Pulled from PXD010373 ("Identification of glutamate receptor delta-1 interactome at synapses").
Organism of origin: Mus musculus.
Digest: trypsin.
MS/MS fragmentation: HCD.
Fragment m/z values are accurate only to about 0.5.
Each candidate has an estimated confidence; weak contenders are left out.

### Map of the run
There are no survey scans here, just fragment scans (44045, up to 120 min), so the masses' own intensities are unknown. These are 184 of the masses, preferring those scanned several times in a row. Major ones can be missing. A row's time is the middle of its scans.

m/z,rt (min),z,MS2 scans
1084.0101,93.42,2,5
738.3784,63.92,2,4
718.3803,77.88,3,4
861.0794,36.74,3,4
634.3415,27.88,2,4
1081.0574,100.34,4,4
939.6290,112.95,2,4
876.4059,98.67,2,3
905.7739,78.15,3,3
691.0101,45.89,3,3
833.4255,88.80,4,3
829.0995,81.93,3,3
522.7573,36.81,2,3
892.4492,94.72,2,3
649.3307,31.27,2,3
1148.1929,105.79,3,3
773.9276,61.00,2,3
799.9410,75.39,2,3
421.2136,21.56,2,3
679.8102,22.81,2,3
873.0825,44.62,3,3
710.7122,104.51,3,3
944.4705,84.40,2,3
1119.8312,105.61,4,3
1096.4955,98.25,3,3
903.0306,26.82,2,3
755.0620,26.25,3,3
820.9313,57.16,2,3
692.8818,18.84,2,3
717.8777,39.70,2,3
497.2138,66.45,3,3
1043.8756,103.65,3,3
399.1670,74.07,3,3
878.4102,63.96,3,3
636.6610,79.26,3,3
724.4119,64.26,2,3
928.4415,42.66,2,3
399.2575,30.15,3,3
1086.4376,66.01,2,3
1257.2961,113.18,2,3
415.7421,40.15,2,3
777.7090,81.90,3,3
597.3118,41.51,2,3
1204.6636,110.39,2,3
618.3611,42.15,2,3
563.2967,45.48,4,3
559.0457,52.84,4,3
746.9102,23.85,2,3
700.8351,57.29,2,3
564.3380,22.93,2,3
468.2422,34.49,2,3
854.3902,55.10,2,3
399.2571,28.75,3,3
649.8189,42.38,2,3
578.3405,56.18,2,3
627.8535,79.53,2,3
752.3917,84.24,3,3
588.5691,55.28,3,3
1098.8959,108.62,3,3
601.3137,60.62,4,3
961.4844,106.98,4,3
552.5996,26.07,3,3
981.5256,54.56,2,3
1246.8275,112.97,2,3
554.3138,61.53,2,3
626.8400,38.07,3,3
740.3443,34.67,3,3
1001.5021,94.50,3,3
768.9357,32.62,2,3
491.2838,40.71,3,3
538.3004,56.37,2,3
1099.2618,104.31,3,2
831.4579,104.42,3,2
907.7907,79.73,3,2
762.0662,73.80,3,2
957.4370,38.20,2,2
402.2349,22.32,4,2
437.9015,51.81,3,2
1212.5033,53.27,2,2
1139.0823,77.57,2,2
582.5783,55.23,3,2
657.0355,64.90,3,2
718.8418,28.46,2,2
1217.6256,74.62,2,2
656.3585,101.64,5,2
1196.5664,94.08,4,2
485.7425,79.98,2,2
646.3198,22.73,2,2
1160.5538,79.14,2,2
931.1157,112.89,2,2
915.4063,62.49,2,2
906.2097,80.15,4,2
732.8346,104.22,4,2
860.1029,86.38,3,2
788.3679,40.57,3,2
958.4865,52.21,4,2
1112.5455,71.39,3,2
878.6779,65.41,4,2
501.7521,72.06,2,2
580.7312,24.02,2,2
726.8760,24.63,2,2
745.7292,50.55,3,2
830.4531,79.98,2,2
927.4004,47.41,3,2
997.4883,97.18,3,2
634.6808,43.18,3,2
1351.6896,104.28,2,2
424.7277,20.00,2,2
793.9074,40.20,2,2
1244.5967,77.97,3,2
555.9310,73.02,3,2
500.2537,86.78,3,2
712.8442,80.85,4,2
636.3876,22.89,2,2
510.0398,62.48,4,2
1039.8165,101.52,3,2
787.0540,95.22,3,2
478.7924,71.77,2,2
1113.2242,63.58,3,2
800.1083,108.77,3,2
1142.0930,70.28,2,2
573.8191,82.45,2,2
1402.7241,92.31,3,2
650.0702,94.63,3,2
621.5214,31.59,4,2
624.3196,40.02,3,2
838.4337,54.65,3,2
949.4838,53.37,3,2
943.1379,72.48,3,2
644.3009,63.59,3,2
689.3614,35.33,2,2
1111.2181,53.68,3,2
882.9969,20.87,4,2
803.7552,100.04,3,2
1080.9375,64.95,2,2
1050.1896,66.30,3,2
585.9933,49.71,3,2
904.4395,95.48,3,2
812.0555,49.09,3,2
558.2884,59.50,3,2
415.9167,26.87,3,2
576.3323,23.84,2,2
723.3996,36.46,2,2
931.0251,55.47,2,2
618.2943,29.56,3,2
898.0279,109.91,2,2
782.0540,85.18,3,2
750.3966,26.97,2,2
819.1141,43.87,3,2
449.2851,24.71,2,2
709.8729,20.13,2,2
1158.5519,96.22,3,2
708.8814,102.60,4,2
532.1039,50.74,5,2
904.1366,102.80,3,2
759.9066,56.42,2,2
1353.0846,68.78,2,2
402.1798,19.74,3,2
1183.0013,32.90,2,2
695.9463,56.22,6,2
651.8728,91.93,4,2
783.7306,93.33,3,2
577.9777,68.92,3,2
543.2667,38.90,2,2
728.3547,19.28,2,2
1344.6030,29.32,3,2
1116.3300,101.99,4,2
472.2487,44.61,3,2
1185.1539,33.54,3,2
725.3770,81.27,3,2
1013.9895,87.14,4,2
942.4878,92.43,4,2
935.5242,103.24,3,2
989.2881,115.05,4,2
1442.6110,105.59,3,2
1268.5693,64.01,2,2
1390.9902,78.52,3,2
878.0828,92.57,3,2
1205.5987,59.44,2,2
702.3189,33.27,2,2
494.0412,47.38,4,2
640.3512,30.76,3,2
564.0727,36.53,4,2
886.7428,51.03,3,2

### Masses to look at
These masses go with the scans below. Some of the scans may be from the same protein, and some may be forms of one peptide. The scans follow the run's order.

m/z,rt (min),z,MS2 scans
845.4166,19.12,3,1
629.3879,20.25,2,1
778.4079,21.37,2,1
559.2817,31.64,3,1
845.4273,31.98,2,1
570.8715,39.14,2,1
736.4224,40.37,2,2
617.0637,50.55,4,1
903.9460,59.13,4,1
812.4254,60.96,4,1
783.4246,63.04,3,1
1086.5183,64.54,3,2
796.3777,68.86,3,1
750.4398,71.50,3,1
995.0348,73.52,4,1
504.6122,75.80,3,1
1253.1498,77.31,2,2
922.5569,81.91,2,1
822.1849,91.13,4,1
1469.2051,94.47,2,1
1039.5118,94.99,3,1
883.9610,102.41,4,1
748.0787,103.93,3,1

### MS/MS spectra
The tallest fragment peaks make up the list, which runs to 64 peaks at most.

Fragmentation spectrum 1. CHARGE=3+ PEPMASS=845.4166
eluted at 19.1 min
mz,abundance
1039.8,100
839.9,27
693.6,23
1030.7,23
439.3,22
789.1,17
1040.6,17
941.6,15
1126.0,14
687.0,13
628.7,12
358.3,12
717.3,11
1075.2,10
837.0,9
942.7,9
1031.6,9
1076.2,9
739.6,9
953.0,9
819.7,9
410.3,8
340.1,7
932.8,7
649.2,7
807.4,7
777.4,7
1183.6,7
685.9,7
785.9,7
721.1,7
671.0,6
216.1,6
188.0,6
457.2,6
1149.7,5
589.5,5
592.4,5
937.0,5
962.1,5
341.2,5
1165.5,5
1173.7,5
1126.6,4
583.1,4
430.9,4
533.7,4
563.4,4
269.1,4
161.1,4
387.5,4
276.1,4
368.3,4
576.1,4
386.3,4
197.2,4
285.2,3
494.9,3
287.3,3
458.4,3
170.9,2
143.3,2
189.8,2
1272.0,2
Peak identities: y2 276.1; y9 1149.7; y16^2 941.6; y18^2 1039.8; y19^2 1075.2; y19^3 717.3; y20^2 1126.0; y21^3 789.1; b2 170.9; b3 285.2; b4 386.3; b5 457.2; b9 807.4; b18^2 937.0; y18-H2O^2 1030.7; b5-H2O 439.3; a4 358.3; b14^2 or y18^3 693.6
Call: AVNTAPVPGQTPHDESDRRTETR (very likely)
From: Synaptotagmin-7 (Syt7, A0A498WGM0)

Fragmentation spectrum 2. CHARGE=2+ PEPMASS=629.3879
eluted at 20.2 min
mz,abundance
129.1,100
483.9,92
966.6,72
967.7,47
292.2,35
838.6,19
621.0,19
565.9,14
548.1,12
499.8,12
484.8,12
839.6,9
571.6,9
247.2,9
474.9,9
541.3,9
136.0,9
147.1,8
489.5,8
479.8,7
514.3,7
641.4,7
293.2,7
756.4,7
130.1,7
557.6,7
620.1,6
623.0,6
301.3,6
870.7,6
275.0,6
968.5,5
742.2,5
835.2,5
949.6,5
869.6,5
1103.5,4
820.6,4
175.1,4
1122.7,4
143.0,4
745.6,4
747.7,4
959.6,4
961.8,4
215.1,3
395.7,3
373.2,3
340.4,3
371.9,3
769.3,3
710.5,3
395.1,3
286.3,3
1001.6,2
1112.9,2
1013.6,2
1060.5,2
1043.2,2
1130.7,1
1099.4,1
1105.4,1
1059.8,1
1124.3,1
Peak identities: y1 147.1; y5 641.4; y6 756.4; y8 966.6; y8^2 483.9; y9^2 548.1; b2 292.2; y1-H2O 129.1; y8-NH3 949.6; y8-H2O^2 474.9; y8 isotope 967.7
Call: YKPLDLRPKK (near certain)
From: Large ribosomal subunit protein uL29 (Rpl35, Q6ZWV7)

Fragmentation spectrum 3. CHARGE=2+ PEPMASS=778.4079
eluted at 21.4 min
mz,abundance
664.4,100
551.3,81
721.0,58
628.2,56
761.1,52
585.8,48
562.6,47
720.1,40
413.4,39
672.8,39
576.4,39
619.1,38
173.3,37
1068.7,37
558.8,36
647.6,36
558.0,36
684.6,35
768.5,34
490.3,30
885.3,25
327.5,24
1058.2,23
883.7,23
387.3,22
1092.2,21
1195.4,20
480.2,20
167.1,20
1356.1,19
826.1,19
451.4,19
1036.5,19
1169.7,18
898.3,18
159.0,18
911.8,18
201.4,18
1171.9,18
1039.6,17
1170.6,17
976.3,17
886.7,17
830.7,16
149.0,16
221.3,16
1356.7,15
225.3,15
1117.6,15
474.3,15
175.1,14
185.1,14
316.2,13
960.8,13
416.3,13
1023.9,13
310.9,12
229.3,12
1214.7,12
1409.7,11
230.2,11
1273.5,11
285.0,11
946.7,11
Peak identities: y1 175.1; y3 413.4; y9 1068.7; y10 1169.7; y10^2 585.8; b2 201.4; b3 316.2; b4 387.3; b9^2 451.4; a2 173.3; y7 or b9-H2O 883.7; y10 isotope 1170.6
Call: TVDATGKEVELTHR (near certain)
From: U4/U6 small nuclear ribonucleoprotein Prp3 (Prpf3, Q922U1)

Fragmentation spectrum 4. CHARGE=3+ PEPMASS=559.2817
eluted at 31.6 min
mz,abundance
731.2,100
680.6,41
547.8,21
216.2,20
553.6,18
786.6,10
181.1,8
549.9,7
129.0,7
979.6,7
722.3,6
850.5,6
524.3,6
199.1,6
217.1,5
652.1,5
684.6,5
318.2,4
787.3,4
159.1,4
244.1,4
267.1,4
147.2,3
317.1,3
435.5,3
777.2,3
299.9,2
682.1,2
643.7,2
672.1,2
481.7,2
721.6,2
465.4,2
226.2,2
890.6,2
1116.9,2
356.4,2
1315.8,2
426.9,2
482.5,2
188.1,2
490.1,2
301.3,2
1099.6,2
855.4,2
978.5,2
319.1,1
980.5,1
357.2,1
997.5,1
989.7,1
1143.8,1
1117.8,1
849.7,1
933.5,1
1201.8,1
Peak identities: y1 147.2; y3 318.2; y4 465.4; y11^2 652.1; y12^2 680.6; y13^2 731.2; b2 216.2; b3 317.1; y1-H2O 129.0; y2-NH3 244.1; b2-NH3 199.1; p-H2O^3 553.6; imm. W 159.1
Call: SQTGWPRGVNQFGNK (near certain)
From: Cleavage and polyadenylation specificity factor subunit 5 (Nudt21, Q9CQF3)

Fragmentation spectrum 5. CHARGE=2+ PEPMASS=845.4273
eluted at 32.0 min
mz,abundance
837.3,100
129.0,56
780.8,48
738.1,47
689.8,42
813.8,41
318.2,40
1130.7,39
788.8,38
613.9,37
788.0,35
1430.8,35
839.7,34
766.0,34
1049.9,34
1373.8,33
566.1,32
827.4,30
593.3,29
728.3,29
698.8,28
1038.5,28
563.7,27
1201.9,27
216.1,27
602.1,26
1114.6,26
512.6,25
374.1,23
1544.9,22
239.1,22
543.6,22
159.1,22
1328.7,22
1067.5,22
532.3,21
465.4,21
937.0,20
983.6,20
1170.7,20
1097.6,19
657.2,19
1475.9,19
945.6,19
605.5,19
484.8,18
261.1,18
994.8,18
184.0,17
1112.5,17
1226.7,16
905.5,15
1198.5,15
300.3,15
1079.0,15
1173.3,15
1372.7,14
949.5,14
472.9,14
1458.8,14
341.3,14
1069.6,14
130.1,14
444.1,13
Relative to scan 4, this peptide measures about 14.02 Da heavier. Recurring here: scan 4's b2 and y3. Shifted by that mass, divided by the ion's charge: that scan's y13^2 to 738.1.
Peak identities: y2 261.1; y3 318.2; y5 593.3; y10 1130.7; y10^2 566.1; y12 1373.8; y13^2 738.1; b2 216.1; b4 374.1; b6 657.2; b7 827.4; b9 983.6; b10 1097.6; b12 1372.7; a5 532.3; a10 1069.6; y3-H2O or b3-NH3 300.3; p-NH3^2 837.3; imm. W 159.1
Call: SQTGWPR(me)GVNQFGNK (very likely)
From: Cleavage and polyadenylation specificity factor subunit 5 (Nudt21, Q9CQF3)

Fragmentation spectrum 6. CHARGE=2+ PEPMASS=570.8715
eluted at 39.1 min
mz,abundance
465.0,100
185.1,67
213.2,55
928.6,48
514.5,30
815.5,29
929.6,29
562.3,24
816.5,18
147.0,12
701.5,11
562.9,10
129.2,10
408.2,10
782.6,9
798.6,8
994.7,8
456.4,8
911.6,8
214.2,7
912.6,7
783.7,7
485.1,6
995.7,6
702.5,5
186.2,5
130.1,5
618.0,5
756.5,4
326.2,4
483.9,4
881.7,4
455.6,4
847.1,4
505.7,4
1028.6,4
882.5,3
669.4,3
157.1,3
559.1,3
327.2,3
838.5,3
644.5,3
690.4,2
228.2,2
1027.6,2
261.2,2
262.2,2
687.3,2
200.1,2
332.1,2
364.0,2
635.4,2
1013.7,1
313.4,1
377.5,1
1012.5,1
Peak identities: y1 147.0; y7 815.5; y7^2 408.2; y8 928.6; y8^2 465.0; b2 213.2; b3 326.2; b9 994.7; y1-H2O 129.2; y6-H2O 669.4; y7-NH3 798.6; y8-NH3 911.6; a2 185.1; y7 isotope 816.5; y8 isotope 929.6; b9 isotope 995.7
Call: VILKPKSLDK (near certain)
From: Cordon-bleu protein-like 1 (Cobll1, Q3UMF0)

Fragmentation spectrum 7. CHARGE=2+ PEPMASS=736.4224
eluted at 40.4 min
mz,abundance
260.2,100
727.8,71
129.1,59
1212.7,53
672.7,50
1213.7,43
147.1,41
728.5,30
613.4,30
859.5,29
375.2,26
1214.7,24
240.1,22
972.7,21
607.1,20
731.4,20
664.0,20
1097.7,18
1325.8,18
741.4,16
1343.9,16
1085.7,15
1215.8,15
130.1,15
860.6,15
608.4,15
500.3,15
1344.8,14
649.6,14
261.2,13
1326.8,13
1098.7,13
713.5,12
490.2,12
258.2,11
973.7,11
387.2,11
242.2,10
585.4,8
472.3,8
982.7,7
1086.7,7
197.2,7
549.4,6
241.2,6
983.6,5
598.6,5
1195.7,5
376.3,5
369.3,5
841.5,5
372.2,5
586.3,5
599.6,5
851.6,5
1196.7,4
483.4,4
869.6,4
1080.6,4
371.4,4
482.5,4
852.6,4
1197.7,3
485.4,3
Peak identities: y1 147.1; y2 260.2; y3 375.2; y4 490.2; y6 731.4; y7 859.5; y8 972.7; y9 1085.7; y10 1214.7; y11 1343.9; y11^2 672.7; b2 258.2; b3 387.2; b4 500.3; b5 613.4; b6 741.4; b6^2 371.4; b7 869.6; b8 982.7; b9 1097.7; b9^2 549.4; b10 1212.7; b10^2 607.1; b11 1325.8; y1-H2O 129.1; y2-H2O 242.2; y7-H2O 841.5; b2-H2O 240.1; b3-H2O 369.3; b4-NH3 483.4; b7-H2O 851.6; b9-NH3 1080.6; b10-NH3 1195.7; a5 or y5-H2O 585.4; y6-H2O or a6 713.5; p-H2O^2 727.8; y3 isotope 376.3; y7 isotope 860.6; y8 isotope 973.7; b8 isotope 983.6; y9 isotope 1086.7; b9 isotope 1098.7; b10 isotope 1213.7; y10 isotope 1215.8; b11 isotope 1326.8; y11 isotope 1344.8
Call: KEELLKQLDDLK (near certain)
From: Large ribosomal subunit protein uL29 (Rpl35, Q6ZWV7)

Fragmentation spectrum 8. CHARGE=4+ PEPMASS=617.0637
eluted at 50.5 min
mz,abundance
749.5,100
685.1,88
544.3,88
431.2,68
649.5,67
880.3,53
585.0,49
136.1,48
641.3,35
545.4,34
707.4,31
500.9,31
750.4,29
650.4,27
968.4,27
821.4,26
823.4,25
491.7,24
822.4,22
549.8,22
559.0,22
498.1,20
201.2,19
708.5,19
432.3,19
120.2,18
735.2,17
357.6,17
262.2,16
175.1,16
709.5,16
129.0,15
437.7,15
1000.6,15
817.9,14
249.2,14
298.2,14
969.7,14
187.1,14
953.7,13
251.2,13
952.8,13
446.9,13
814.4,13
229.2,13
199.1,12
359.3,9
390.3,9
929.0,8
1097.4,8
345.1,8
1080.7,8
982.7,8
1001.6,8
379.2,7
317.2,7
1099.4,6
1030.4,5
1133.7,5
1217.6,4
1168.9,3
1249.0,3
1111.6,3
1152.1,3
Peak identities: y1 175.1; y3 317.2; y4 431.2; y5 544.3; y6 707.4; y7 821.4; y8 968.4; b2 251.2; b3 379.2; b9 1000.6; b9^2 500.9; b11^2 585.0; b14^2 749.5; b15^2 823.4; b16^2 880.3; y2-NH3 229.2; b10^2 or y9^2 549.8; y11^2 or b12^2 649.5; b13^2 or y12^2 685.1; b15-NH3^2 or b15-H2O^2 814.4; imm. F 120.2; imm. Y 136.1; y4 isotope 432.3; y5 isotope 545.4; y6 isotope 708.5; b9 isotope 1001.6
Call: LHQQHVGLSPAEAEFNYLNAAR (near certain)
From: Tyrosine-protein phosphatase non-receptor type 4 (Ptpn4, Q9WU22)

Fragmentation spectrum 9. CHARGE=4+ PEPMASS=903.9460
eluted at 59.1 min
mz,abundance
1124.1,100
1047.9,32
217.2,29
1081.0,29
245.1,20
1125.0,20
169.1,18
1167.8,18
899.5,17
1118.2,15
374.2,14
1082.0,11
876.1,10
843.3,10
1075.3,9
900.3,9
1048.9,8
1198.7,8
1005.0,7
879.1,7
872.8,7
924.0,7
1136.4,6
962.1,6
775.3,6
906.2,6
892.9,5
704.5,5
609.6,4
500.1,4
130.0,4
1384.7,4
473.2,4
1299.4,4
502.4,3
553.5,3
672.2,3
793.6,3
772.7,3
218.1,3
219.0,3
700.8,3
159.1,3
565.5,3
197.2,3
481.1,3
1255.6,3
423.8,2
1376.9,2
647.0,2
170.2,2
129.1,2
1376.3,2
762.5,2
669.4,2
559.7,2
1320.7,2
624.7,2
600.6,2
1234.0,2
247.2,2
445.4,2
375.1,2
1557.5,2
Peak identities: y4 502.4; y6 704.5; y7 775.3; y12^2 609.6; y16^2 879.1; y28^3 1047.9; b2 245.1; b4 473.2; b9^2 565.5; b11^2 672.2; b20^2 1198.7; y1-H2O 129.1; y1-NH3 130.0; a2 217.2; y3 or b3 374.2; p-H2O^4 899.5; imm. W 159.1
Call: LMEVEQDQRITAEEAISHEWISGNAASDKNIK (near certain)
From: CaM kinase-like vesicle-associated protein (Camkv, Q3UHL1)

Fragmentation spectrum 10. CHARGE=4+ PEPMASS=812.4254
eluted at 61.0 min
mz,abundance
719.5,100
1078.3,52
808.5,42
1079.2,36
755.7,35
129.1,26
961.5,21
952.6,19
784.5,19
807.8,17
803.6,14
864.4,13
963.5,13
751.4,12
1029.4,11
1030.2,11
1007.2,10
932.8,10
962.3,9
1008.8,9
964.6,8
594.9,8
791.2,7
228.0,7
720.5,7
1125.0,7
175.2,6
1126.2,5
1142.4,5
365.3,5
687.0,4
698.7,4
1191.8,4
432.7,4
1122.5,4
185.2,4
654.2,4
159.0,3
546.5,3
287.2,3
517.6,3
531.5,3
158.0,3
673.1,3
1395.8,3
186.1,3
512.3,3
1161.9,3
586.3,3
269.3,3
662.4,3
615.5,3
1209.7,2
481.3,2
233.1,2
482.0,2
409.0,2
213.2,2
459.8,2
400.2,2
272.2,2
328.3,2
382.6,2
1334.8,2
Peak identities: y1 175.2; y6 791.2; y18^2 1029.4; y19^2 1078.3; y19^3 719.5; y20^2 1142.4; y21^2 1191.8; y26^3 961.5; y27^3 1007.2; b2 228.0; b3 365.3; b7 751.4; b8 864.4; b8^2 432.7; b9 963.5; b10^2 546.5; b11^2 594.9; y1-NH3 158.0; y20-H2O^3 755.7; p-H2O^4 807.8; b9 isotope 964.6
Call: INHSNNAIVKPPEMTPQAAAKELEEVMKR picked at isotope +1 (near certain)
From: Splicing regulatory glutamine/lysine-rich protein 1 (Srek1, Q8BZX4)

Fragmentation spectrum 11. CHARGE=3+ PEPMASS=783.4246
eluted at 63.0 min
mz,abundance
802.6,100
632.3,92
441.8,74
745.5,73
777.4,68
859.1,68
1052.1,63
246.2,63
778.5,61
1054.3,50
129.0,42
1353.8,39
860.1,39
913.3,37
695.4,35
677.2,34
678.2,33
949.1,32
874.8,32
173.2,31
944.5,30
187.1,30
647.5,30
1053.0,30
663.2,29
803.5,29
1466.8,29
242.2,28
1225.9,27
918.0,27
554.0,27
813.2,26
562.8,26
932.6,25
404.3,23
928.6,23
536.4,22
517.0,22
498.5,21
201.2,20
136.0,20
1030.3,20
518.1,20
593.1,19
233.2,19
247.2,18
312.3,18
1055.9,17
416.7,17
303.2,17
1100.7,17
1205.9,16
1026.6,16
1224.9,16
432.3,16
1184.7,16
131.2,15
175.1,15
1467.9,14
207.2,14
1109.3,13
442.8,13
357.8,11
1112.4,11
Peak identities: y1 175.1; y2 246.2; y4 432.3; y6 632.3; y7 745.5; y8^2 441.8; y9^2 498.5; y10^2 562.8; y19^2 1054.3; b2 242.2; b12 1353.8; b12^2 677.2; b13 1466.8; b14^2 802.6; b15^2 859.1; b19^2 1052.1; y10-H2O^2 554.0; y20-H2O^2 1109.3; p-H2O^3 777.4; b13 isotope 1467.9
Call: LQLEIRAPTSDEIHITVGEAR (near certain)
From: Protein kinase C gamma type (Prkcg, P63318)

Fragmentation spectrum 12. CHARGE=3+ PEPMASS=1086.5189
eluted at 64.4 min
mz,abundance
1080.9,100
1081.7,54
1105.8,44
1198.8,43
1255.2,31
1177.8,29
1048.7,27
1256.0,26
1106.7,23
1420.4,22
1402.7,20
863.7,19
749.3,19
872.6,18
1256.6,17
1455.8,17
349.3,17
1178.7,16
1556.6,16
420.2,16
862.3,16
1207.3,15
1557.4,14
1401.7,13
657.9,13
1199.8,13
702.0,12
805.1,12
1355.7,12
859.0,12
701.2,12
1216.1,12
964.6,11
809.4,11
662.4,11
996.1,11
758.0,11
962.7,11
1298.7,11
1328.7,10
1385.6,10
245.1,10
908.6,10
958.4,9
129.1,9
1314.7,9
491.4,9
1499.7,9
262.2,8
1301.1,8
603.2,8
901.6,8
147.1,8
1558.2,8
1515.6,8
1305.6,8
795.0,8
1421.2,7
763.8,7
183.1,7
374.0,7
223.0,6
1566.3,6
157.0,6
Compared with scan 9, this peptide measures about 355.22 Da lighter. Shared peaks include that scan's b20^2. Moved by the same mass: that scan's y4 to 147.1 (y1 here), y6 to 349.3 (y3 here), y7 to 420.2 (y4 here).
Peak identities: y1 147.1; y2 262.2; y3 349.3; y4 420.2; y5 491.4; y7 662.4; y8 749.3; y9 862.3; y10 1048.7; y11 1177.8; y12 1314.7; y12^2 657.9; y13 1401.7; y14^2 758.0; y18^2 958.4; y22^2 1207.3; y22^3 805.1; y24^2 1328.7; b3 374.0; b15^2 872.6; b19^2 1105.8; b20^2 1198.8; b21^2 1255.2; b22^2 1298.7; b28^2 1556.6; y1-H2O 129.1; b15-H2O^2 863.7; b2 or y2-NH3 245.1; p-H2O^3 1080.9; y11 isotope 1178.7
Call: LMEVEQDQRITAEEAISHEWISGNAASDK (near certain)
From: CaM kinase-like vesicle-associated protein (Camkv, Q3UHL1)

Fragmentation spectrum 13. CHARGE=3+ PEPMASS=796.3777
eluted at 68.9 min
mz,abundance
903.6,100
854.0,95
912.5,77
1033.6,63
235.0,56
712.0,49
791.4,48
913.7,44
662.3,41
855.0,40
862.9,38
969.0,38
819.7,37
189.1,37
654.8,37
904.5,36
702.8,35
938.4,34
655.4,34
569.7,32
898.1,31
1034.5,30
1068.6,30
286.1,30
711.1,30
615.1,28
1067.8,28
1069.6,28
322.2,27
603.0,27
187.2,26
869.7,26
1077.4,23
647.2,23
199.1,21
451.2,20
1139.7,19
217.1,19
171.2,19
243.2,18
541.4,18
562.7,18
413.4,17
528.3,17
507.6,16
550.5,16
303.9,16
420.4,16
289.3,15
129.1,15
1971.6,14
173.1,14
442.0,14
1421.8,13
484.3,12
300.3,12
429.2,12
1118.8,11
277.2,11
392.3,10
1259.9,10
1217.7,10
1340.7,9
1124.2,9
Peak identities: y2 235.0; y3 322.2; y4 451.2; b9^2 562.7; b10^3 413.4; b11^2 654.8; b12 1421.8; b12^2 711.1; b14^2 819.7; b15^2 862.9; b16^2 912.5; b17^2 969.0; b19^2 1077.4; y2-H2O 217.1; b15-H2O^2 854.0; b16-H2O^2 903.6; b20-H2O^2 1118.8
Call: KHGAEHYWDLALSESVLESTD (very likely)
From: U4/U6 small nuclear ribonucleoprotein Prp3 (Prpf3, Q922U1)

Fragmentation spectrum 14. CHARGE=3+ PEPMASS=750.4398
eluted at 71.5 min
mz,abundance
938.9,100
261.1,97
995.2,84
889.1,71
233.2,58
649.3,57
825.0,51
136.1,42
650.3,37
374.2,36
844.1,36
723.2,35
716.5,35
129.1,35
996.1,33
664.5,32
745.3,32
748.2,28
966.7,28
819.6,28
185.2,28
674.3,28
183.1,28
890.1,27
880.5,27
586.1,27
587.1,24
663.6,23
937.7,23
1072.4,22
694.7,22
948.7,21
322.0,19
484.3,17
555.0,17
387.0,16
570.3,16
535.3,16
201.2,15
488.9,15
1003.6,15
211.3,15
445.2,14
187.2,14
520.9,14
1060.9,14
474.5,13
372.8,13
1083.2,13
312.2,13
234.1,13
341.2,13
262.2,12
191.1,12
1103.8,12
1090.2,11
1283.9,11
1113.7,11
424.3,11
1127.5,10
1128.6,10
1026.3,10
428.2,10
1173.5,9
Peak identities: y3 424.3; y5 649.3; y6 748.2; y7 819.6; y8 966.7; y14^2 825.0; y15^2 889.1; y16^2 938.9; y17^2 995.2; b2 261.1; b3 374.2; b10^2 586.1; b11 1283.9; y1-H2O 129.1; y4-NH3 535.3; a2 233.2; imm. Y 136.1
Call: LFLVQLQEKALFAVPKNYK (near certain)
From: Cleavage and polyadenylation specificity factor subunit 5 (Nudt21, Q9CQF3)

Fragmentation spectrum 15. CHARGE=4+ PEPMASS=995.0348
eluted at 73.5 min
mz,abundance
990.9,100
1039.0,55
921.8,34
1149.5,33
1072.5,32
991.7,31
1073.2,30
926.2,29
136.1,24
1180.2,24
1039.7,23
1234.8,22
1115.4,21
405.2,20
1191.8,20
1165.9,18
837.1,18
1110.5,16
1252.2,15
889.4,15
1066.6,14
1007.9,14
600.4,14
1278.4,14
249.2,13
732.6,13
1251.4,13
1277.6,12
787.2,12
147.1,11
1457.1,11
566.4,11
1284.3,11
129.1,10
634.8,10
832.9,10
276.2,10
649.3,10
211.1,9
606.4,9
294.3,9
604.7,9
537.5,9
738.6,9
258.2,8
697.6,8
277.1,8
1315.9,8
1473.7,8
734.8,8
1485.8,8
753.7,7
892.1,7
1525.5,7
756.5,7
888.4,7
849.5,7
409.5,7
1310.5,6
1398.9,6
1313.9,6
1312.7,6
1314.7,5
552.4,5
Peak identities: y1 147.1; y2 276.2; y4 552.4; y5 649.3; y11 1312.7; y12^2 738.6; y27^3 1072.5; b3 405.2; b9^2 537.5; b11 1315.9; b13^2 787.2; b17^2 1039.0; b21^2 1251.4; b24^2 1457.1; b30^3 1180.2; b32^3 1277.6; y1-H2O 129.1; y2-H2O 258.2; y7-H2O 888.4; y7-NH3 889.4; a2 249.2; y10^2 or a5 606.4; imm. Y 136.1; y11 isotope 1313.9
Call: YIQQTKPLTLERTINLYPLTNYTFGTKEPLYEK picked at isotope +1 (very likely)
From: Cleavage and polyadenylation specificity factor subunit 5 (Nudt21, Q9CQF3)

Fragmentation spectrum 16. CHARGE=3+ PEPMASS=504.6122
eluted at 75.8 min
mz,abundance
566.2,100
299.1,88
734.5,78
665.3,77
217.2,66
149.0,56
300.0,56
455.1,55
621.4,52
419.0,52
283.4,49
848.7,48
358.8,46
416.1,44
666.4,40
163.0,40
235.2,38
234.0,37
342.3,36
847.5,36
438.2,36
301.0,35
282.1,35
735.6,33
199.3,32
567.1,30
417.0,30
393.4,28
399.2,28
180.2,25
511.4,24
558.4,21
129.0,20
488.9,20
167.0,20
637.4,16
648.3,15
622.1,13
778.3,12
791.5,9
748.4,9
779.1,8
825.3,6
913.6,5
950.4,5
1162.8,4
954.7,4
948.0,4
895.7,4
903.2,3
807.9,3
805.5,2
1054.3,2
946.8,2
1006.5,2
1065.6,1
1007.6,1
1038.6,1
Peak identities: y3 393.4; y5 621.4; y6 734.5; y7 847.5; b4 438.2; b5 566.2; b6 665.3; b7 778.3; b9 1006.5; b6-NH3 648.3; b5 isotope 567.1; b6 isotope 666.4; y6 isotope 735.6; b9 isotope 1007.6
Call: HDQGQVLLDIVFK (near certain)
From: Tyrosine-protein phosphatase non-receptor type 4 (Ptpn4, Q9WU22)

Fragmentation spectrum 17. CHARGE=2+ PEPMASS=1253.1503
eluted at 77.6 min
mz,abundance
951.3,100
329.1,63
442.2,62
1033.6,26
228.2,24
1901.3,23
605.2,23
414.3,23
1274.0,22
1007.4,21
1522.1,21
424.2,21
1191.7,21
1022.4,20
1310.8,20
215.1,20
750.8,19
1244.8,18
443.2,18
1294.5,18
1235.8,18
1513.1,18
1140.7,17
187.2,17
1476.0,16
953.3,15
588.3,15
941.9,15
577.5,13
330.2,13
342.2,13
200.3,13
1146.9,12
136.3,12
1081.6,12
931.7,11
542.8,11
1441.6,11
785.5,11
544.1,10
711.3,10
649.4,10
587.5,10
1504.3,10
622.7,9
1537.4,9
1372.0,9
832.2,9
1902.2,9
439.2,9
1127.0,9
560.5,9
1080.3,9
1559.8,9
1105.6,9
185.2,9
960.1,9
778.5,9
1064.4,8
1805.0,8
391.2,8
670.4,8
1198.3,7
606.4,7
Peak identities: y3 439.2; y5 649.4; y6 778.5; y8 1007.4; y9 1064.4; y16^2 951.3; b2 215.1; b3 329.1; b4 442.2; b5 605.2; b11 1294.5; b12 1441.6; b4-H2O 424.2; b5-NH3 588.3; a2 187.2; a4 414.3; b4 isotope 443.2
Call: TINLYPLTNYTFGTKEPLYEK (near certain)
From: Cleavage and polyadenylation specificity factor subunit 5 (Nudt21, Q9CQF3)

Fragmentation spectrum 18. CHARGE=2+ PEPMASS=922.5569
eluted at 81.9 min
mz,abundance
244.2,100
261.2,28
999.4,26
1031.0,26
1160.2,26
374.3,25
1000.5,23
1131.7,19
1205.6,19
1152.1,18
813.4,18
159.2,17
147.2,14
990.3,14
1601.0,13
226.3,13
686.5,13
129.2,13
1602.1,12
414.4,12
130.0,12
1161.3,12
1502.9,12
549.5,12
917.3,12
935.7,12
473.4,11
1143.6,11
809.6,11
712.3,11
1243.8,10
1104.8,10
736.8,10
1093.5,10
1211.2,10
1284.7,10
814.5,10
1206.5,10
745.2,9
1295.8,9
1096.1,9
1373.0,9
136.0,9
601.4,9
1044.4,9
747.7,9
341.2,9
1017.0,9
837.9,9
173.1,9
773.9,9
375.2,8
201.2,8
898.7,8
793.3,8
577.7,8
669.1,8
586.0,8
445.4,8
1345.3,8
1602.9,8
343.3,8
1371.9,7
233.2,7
Compared with scan 14, this peptide measures about 405.20 Da lighter. Shared peaks include scan 14's b2, b3 and b10^2. Shifted by that mass: that scan's y5 to 244.2 (y2 here), y6 to 343.3 (y3 here), y7 to 414.4 (y4 here).
Peak identities: y1 147.2; y2 244.2; y3 343.3; y4 414.4; y11 1243.8; y12 1371.9; b2 261.2; b3 374.3; b4 473.4; b5 601.4; b10^2 586.0; b14 1601.0; y1-H2O 129.2; y2-H2O 226.3; a2 233.2; a4 445.4; a6 or y12^2 686.5; b3 isotope 375.2; b14 isotope 1602.1
Call: LFLVQLQEKALFAVPK (near certain)
From: Cleavage and polyadenylation specificity factor subunit 5 (Nudt21, Q9CQF3)

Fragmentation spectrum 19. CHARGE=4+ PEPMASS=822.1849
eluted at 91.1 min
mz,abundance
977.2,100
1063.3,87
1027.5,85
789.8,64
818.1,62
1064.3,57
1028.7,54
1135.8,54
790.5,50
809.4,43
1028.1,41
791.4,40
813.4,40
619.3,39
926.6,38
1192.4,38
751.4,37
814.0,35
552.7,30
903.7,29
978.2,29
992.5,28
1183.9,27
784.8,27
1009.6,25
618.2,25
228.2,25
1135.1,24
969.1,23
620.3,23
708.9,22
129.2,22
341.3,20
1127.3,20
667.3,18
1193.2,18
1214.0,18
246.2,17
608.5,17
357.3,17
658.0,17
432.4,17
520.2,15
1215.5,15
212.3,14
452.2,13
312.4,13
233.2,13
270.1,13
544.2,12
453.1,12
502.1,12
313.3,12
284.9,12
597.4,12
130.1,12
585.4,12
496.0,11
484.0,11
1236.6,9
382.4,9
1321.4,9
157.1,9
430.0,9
Peak identities: y2 246.2; y4 432.4; y16^2 926.6; y16^3 618.2; y17^2 977.2; y18^2 1027.5; y20^2 1135.1; y21^2 1192.4; b3 357.3; b4 520.2; b5 619.3; b7 790.5; b8 903.7; b8^2 452.2; b10^2 552.7; b12^2 667.3; y2-H2O 228.2; a1 or y1-H2O 129.2; p-H2O^4 818.1
Call: RTVYVGNLNSQTTTADQLLEFFKQVGEVK (near certain)
From: Splicing regulatory glutamine/lysine-rich protein 1 (Srek1, Q8BZX4)

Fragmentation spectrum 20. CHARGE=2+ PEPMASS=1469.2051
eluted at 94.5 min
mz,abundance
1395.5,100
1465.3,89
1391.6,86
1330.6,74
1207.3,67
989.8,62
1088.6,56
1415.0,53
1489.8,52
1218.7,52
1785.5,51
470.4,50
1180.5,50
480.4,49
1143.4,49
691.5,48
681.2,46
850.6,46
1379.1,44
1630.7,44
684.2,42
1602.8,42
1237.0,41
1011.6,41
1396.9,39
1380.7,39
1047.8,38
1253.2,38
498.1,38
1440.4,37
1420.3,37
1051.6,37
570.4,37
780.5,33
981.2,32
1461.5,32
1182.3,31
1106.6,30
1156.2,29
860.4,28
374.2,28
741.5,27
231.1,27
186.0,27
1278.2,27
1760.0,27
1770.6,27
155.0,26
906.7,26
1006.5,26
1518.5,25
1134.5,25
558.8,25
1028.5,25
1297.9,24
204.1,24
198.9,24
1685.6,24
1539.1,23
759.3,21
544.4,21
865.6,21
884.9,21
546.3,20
Peak identities: none made
Call: no reliable match

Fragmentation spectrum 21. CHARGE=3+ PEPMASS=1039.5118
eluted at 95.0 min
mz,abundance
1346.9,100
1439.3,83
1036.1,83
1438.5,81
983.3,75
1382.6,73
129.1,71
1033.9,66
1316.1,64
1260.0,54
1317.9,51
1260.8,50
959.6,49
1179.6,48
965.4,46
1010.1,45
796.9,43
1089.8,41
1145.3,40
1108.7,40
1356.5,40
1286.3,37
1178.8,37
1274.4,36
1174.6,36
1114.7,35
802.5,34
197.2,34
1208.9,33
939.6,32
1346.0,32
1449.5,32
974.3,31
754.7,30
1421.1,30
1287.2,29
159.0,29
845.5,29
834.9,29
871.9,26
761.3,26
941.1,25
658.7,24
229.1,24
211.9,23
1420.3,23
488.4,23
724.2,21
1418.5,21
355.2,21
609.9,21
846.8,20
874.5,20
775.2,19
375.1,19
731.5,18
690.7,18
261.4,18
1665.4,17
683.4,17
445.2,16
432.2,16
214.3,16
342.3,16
Peak identities: y3 375.1; y4 488.4; y6 731.5; y7 802.5; y16^2 939.6; y17^2 983.3; y20^2 1178.8; y21^2 1260.0; y22^2 1317.9; y23^2 1346.0; y25^2 1438.5; b3 355.2; b7 761.3; b25^2 1421.1; p-H2O^3 1033.9; imm. W 159.0
Call: KILAGDYEFDSPYWDDISQAAKDLVTR (near certain)
From: CaM kinase-like vesicle-associated protein (Camkv, Q3UHL1)

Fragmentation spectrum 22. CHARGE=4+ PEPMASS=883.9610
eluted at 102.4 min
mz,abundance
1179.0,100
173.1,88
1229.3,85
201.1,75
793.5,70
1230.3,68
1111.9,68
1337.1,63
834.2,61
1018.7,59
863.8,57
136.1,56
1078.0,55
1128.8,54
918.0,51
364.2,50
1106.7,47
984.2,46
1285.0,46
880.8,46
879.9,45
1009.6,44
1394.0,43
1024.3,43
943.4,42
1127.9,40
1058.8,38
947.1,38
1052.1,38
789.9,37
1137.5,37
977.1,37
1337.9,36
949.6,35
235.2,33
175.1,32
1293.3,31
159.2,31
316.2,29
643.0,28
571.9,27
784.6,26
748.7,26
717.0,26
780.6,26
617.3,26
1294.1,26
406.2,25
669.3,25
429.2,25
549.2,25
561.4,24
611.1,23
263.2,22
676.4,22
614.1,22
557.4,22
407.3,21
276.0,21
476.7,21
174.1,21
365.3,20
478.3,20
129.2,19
Peak identities: y1 175.1; y4 549.2; y11^2 669.3; y15^3 614.1; y18^2 1078.0; y19^2 1127.9; y20^2 1179.0; y21^2 1229.3; y22^2 1293.3; y23^2 1337.1; y24^2 1394.0; y27^3 1024.3; y29^3 1111.9; b2 201.1; b3 364.2; b6-NH3 617.3; a2 173.1; imm. Y 136.1
Call: TVYVGNLNSQTTTADQLLEFFKQ(deam)VGEVKFVR (likely); alternatively TVYVGNLNSQTTTADQ(deam)LLEFFKQVGEVKFVR (long shot)
From: Splicing regulatory glutamine/lysine-rich protein 1 (Srek1, Q8BZX4)

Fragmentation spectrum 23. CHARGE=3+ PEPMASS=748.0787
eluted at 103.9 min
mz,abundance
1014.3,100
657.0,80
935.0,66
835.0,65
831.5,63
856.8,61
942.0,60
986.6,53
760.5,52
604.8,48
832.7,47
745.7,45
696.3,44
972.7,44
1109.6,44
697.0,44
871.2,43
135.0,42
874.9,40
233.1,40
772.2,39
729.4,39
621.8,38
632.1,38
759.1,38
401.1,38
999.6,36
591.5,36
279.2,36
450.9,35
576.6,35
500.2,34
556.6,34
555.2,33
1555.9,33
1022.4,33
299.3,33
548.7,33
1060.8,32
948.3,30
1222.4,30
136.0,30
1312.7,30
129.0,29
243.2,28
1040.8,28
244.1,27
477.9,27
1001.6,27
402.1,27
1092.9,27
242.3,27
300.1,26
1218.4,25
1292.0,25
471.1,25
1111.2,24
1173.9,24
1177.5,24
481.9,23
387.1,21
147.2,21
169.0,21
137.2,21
Peak identities: y1 147.2; y5^2 299.3; y6 760.5; y7 831.5; y9 1001.6; b7^2 387.1; b8^2 450.9; b9 999.6; b11^2 621.8; b12 1312.7; b12^2 657.0; y1-H2O 129.0; y2-H2O 242.3; b9^2 or b5-NH3 500.2
Call: DTSNVVRQVLEAVAYLHSLK (near certain)
From: CaM kinase-like vesicle-associated protein (Camkv, Q3UHL1)

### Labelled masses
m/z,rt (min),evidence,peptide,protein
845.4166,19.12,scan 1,AVNTAPVPGQTPHDESDRRTETR,Syt7
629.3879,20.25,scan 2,YKPLDLRPKK,Rpl35
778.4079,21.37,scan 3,TVDATGKEVELTHR,Prpf3
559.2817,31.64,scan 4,SQTGWPRGVNQFGNK,Nudt21
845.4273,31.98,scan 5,SQTGWPR(me)GVNQFGNK,Nudt21
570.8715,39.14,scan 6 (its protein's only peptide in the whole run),VILKPKSLDK,Cobll1 (rests on one peptide)
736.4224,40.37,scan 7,KEELLKQLDDLK,Rpl35
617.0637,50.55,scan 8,LHQQHVGLSPAEAEFNYLNAAR,Ptpn4
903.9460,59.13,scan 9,LMEVEQDQRITAEEAISHEWISGNAASDKNIK,Camkv
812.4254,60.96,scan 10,INHSNNAIVKPPEMTPQAAAKELEEVMKR picked at isotope +1,Srek1
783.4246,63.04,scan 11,LQLEIRAPTSDEIHITVGEAR,Prkcg
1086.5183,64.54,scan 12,LMEVEQDQRITAEEAISHEWISGNAASDK,Camkv
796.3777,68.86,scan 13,KHGAEHYWDLALSESVLESTD,Prpf3
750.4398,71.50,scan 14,LFLVQLQEKALFAVPKNYK,Nudt21
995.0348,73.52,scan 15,YIQQTKPLTLERTINLYPLTNYTFGTKEPLYEK picked at isotope +1,Nudt21
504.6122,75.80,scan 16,HDQGQVLLDIVFK,Ptpn4
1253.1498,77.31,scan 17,TINLYPLTNYTFGTKEPLYEK,Nudt21
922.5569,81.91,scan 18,LFLVQLQEKALFAVPK,Nudt21
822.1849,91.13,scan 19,RTVYVGNLNSQTTTADQLLEFFKQVGEVK,Srek1
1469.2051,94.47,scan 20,unknown,-
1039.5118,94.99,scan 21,KILAGDYEFDSPYWDDISQAAKDLVTR,Camkv
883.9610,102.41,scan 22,TVYVGNLNSQTTTADQLLEFFKQ(deam)VGEVKFVR (site uncertain),Srek1
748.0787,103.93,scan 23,DTSNVVRQVLEAVAYLHSLK,Camkv

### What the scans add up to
- Scans 2 and 7: 2 peptides of Large ribosomal subunit protein uL29 (Rpl35, Q6ZWV7). These scans cover residues 14-25 and 78-87 of its 123 residues.
- Scans 3 and 13: 2 peptides of U4/U6 small nuclear ribonucleoprotein Prp3 (Prpf3, Q922U1). These scans cover residues 264-277 and 663-683 of its 683 residues.
- Scans 4, 5, 14, 15, 17 and 18: 5 peptides of Cleavage and polyadenylation specificity factor subunit 5 (Nudt21, Q9CQF3). These scans cover residues 9-56 and 174-192 of its 227 residues.
- Scans 8 and 16: 2 peptides of Tyrosine-protein phosphatase non-receptor type 4 (Ptpn4, Q9WU22). These scans cover residues 48-60 and 191-212 of its 926 residues.
- Scans 9, 12, 21 and 23: 4 peptides of CaM kinase-like vesicle-associated protein (Camkv, Q3UHL1). These scans cover residues 121-140 and 239-297 of its 512 residues.
- Scans 10, 19 and 22: 3 peptides of Splicing regulatory glutamine/lysine-rich protein 1 (Srek1, Q8BZX4). These scans cover residues 69-100 and 140-168 of its 494 residues.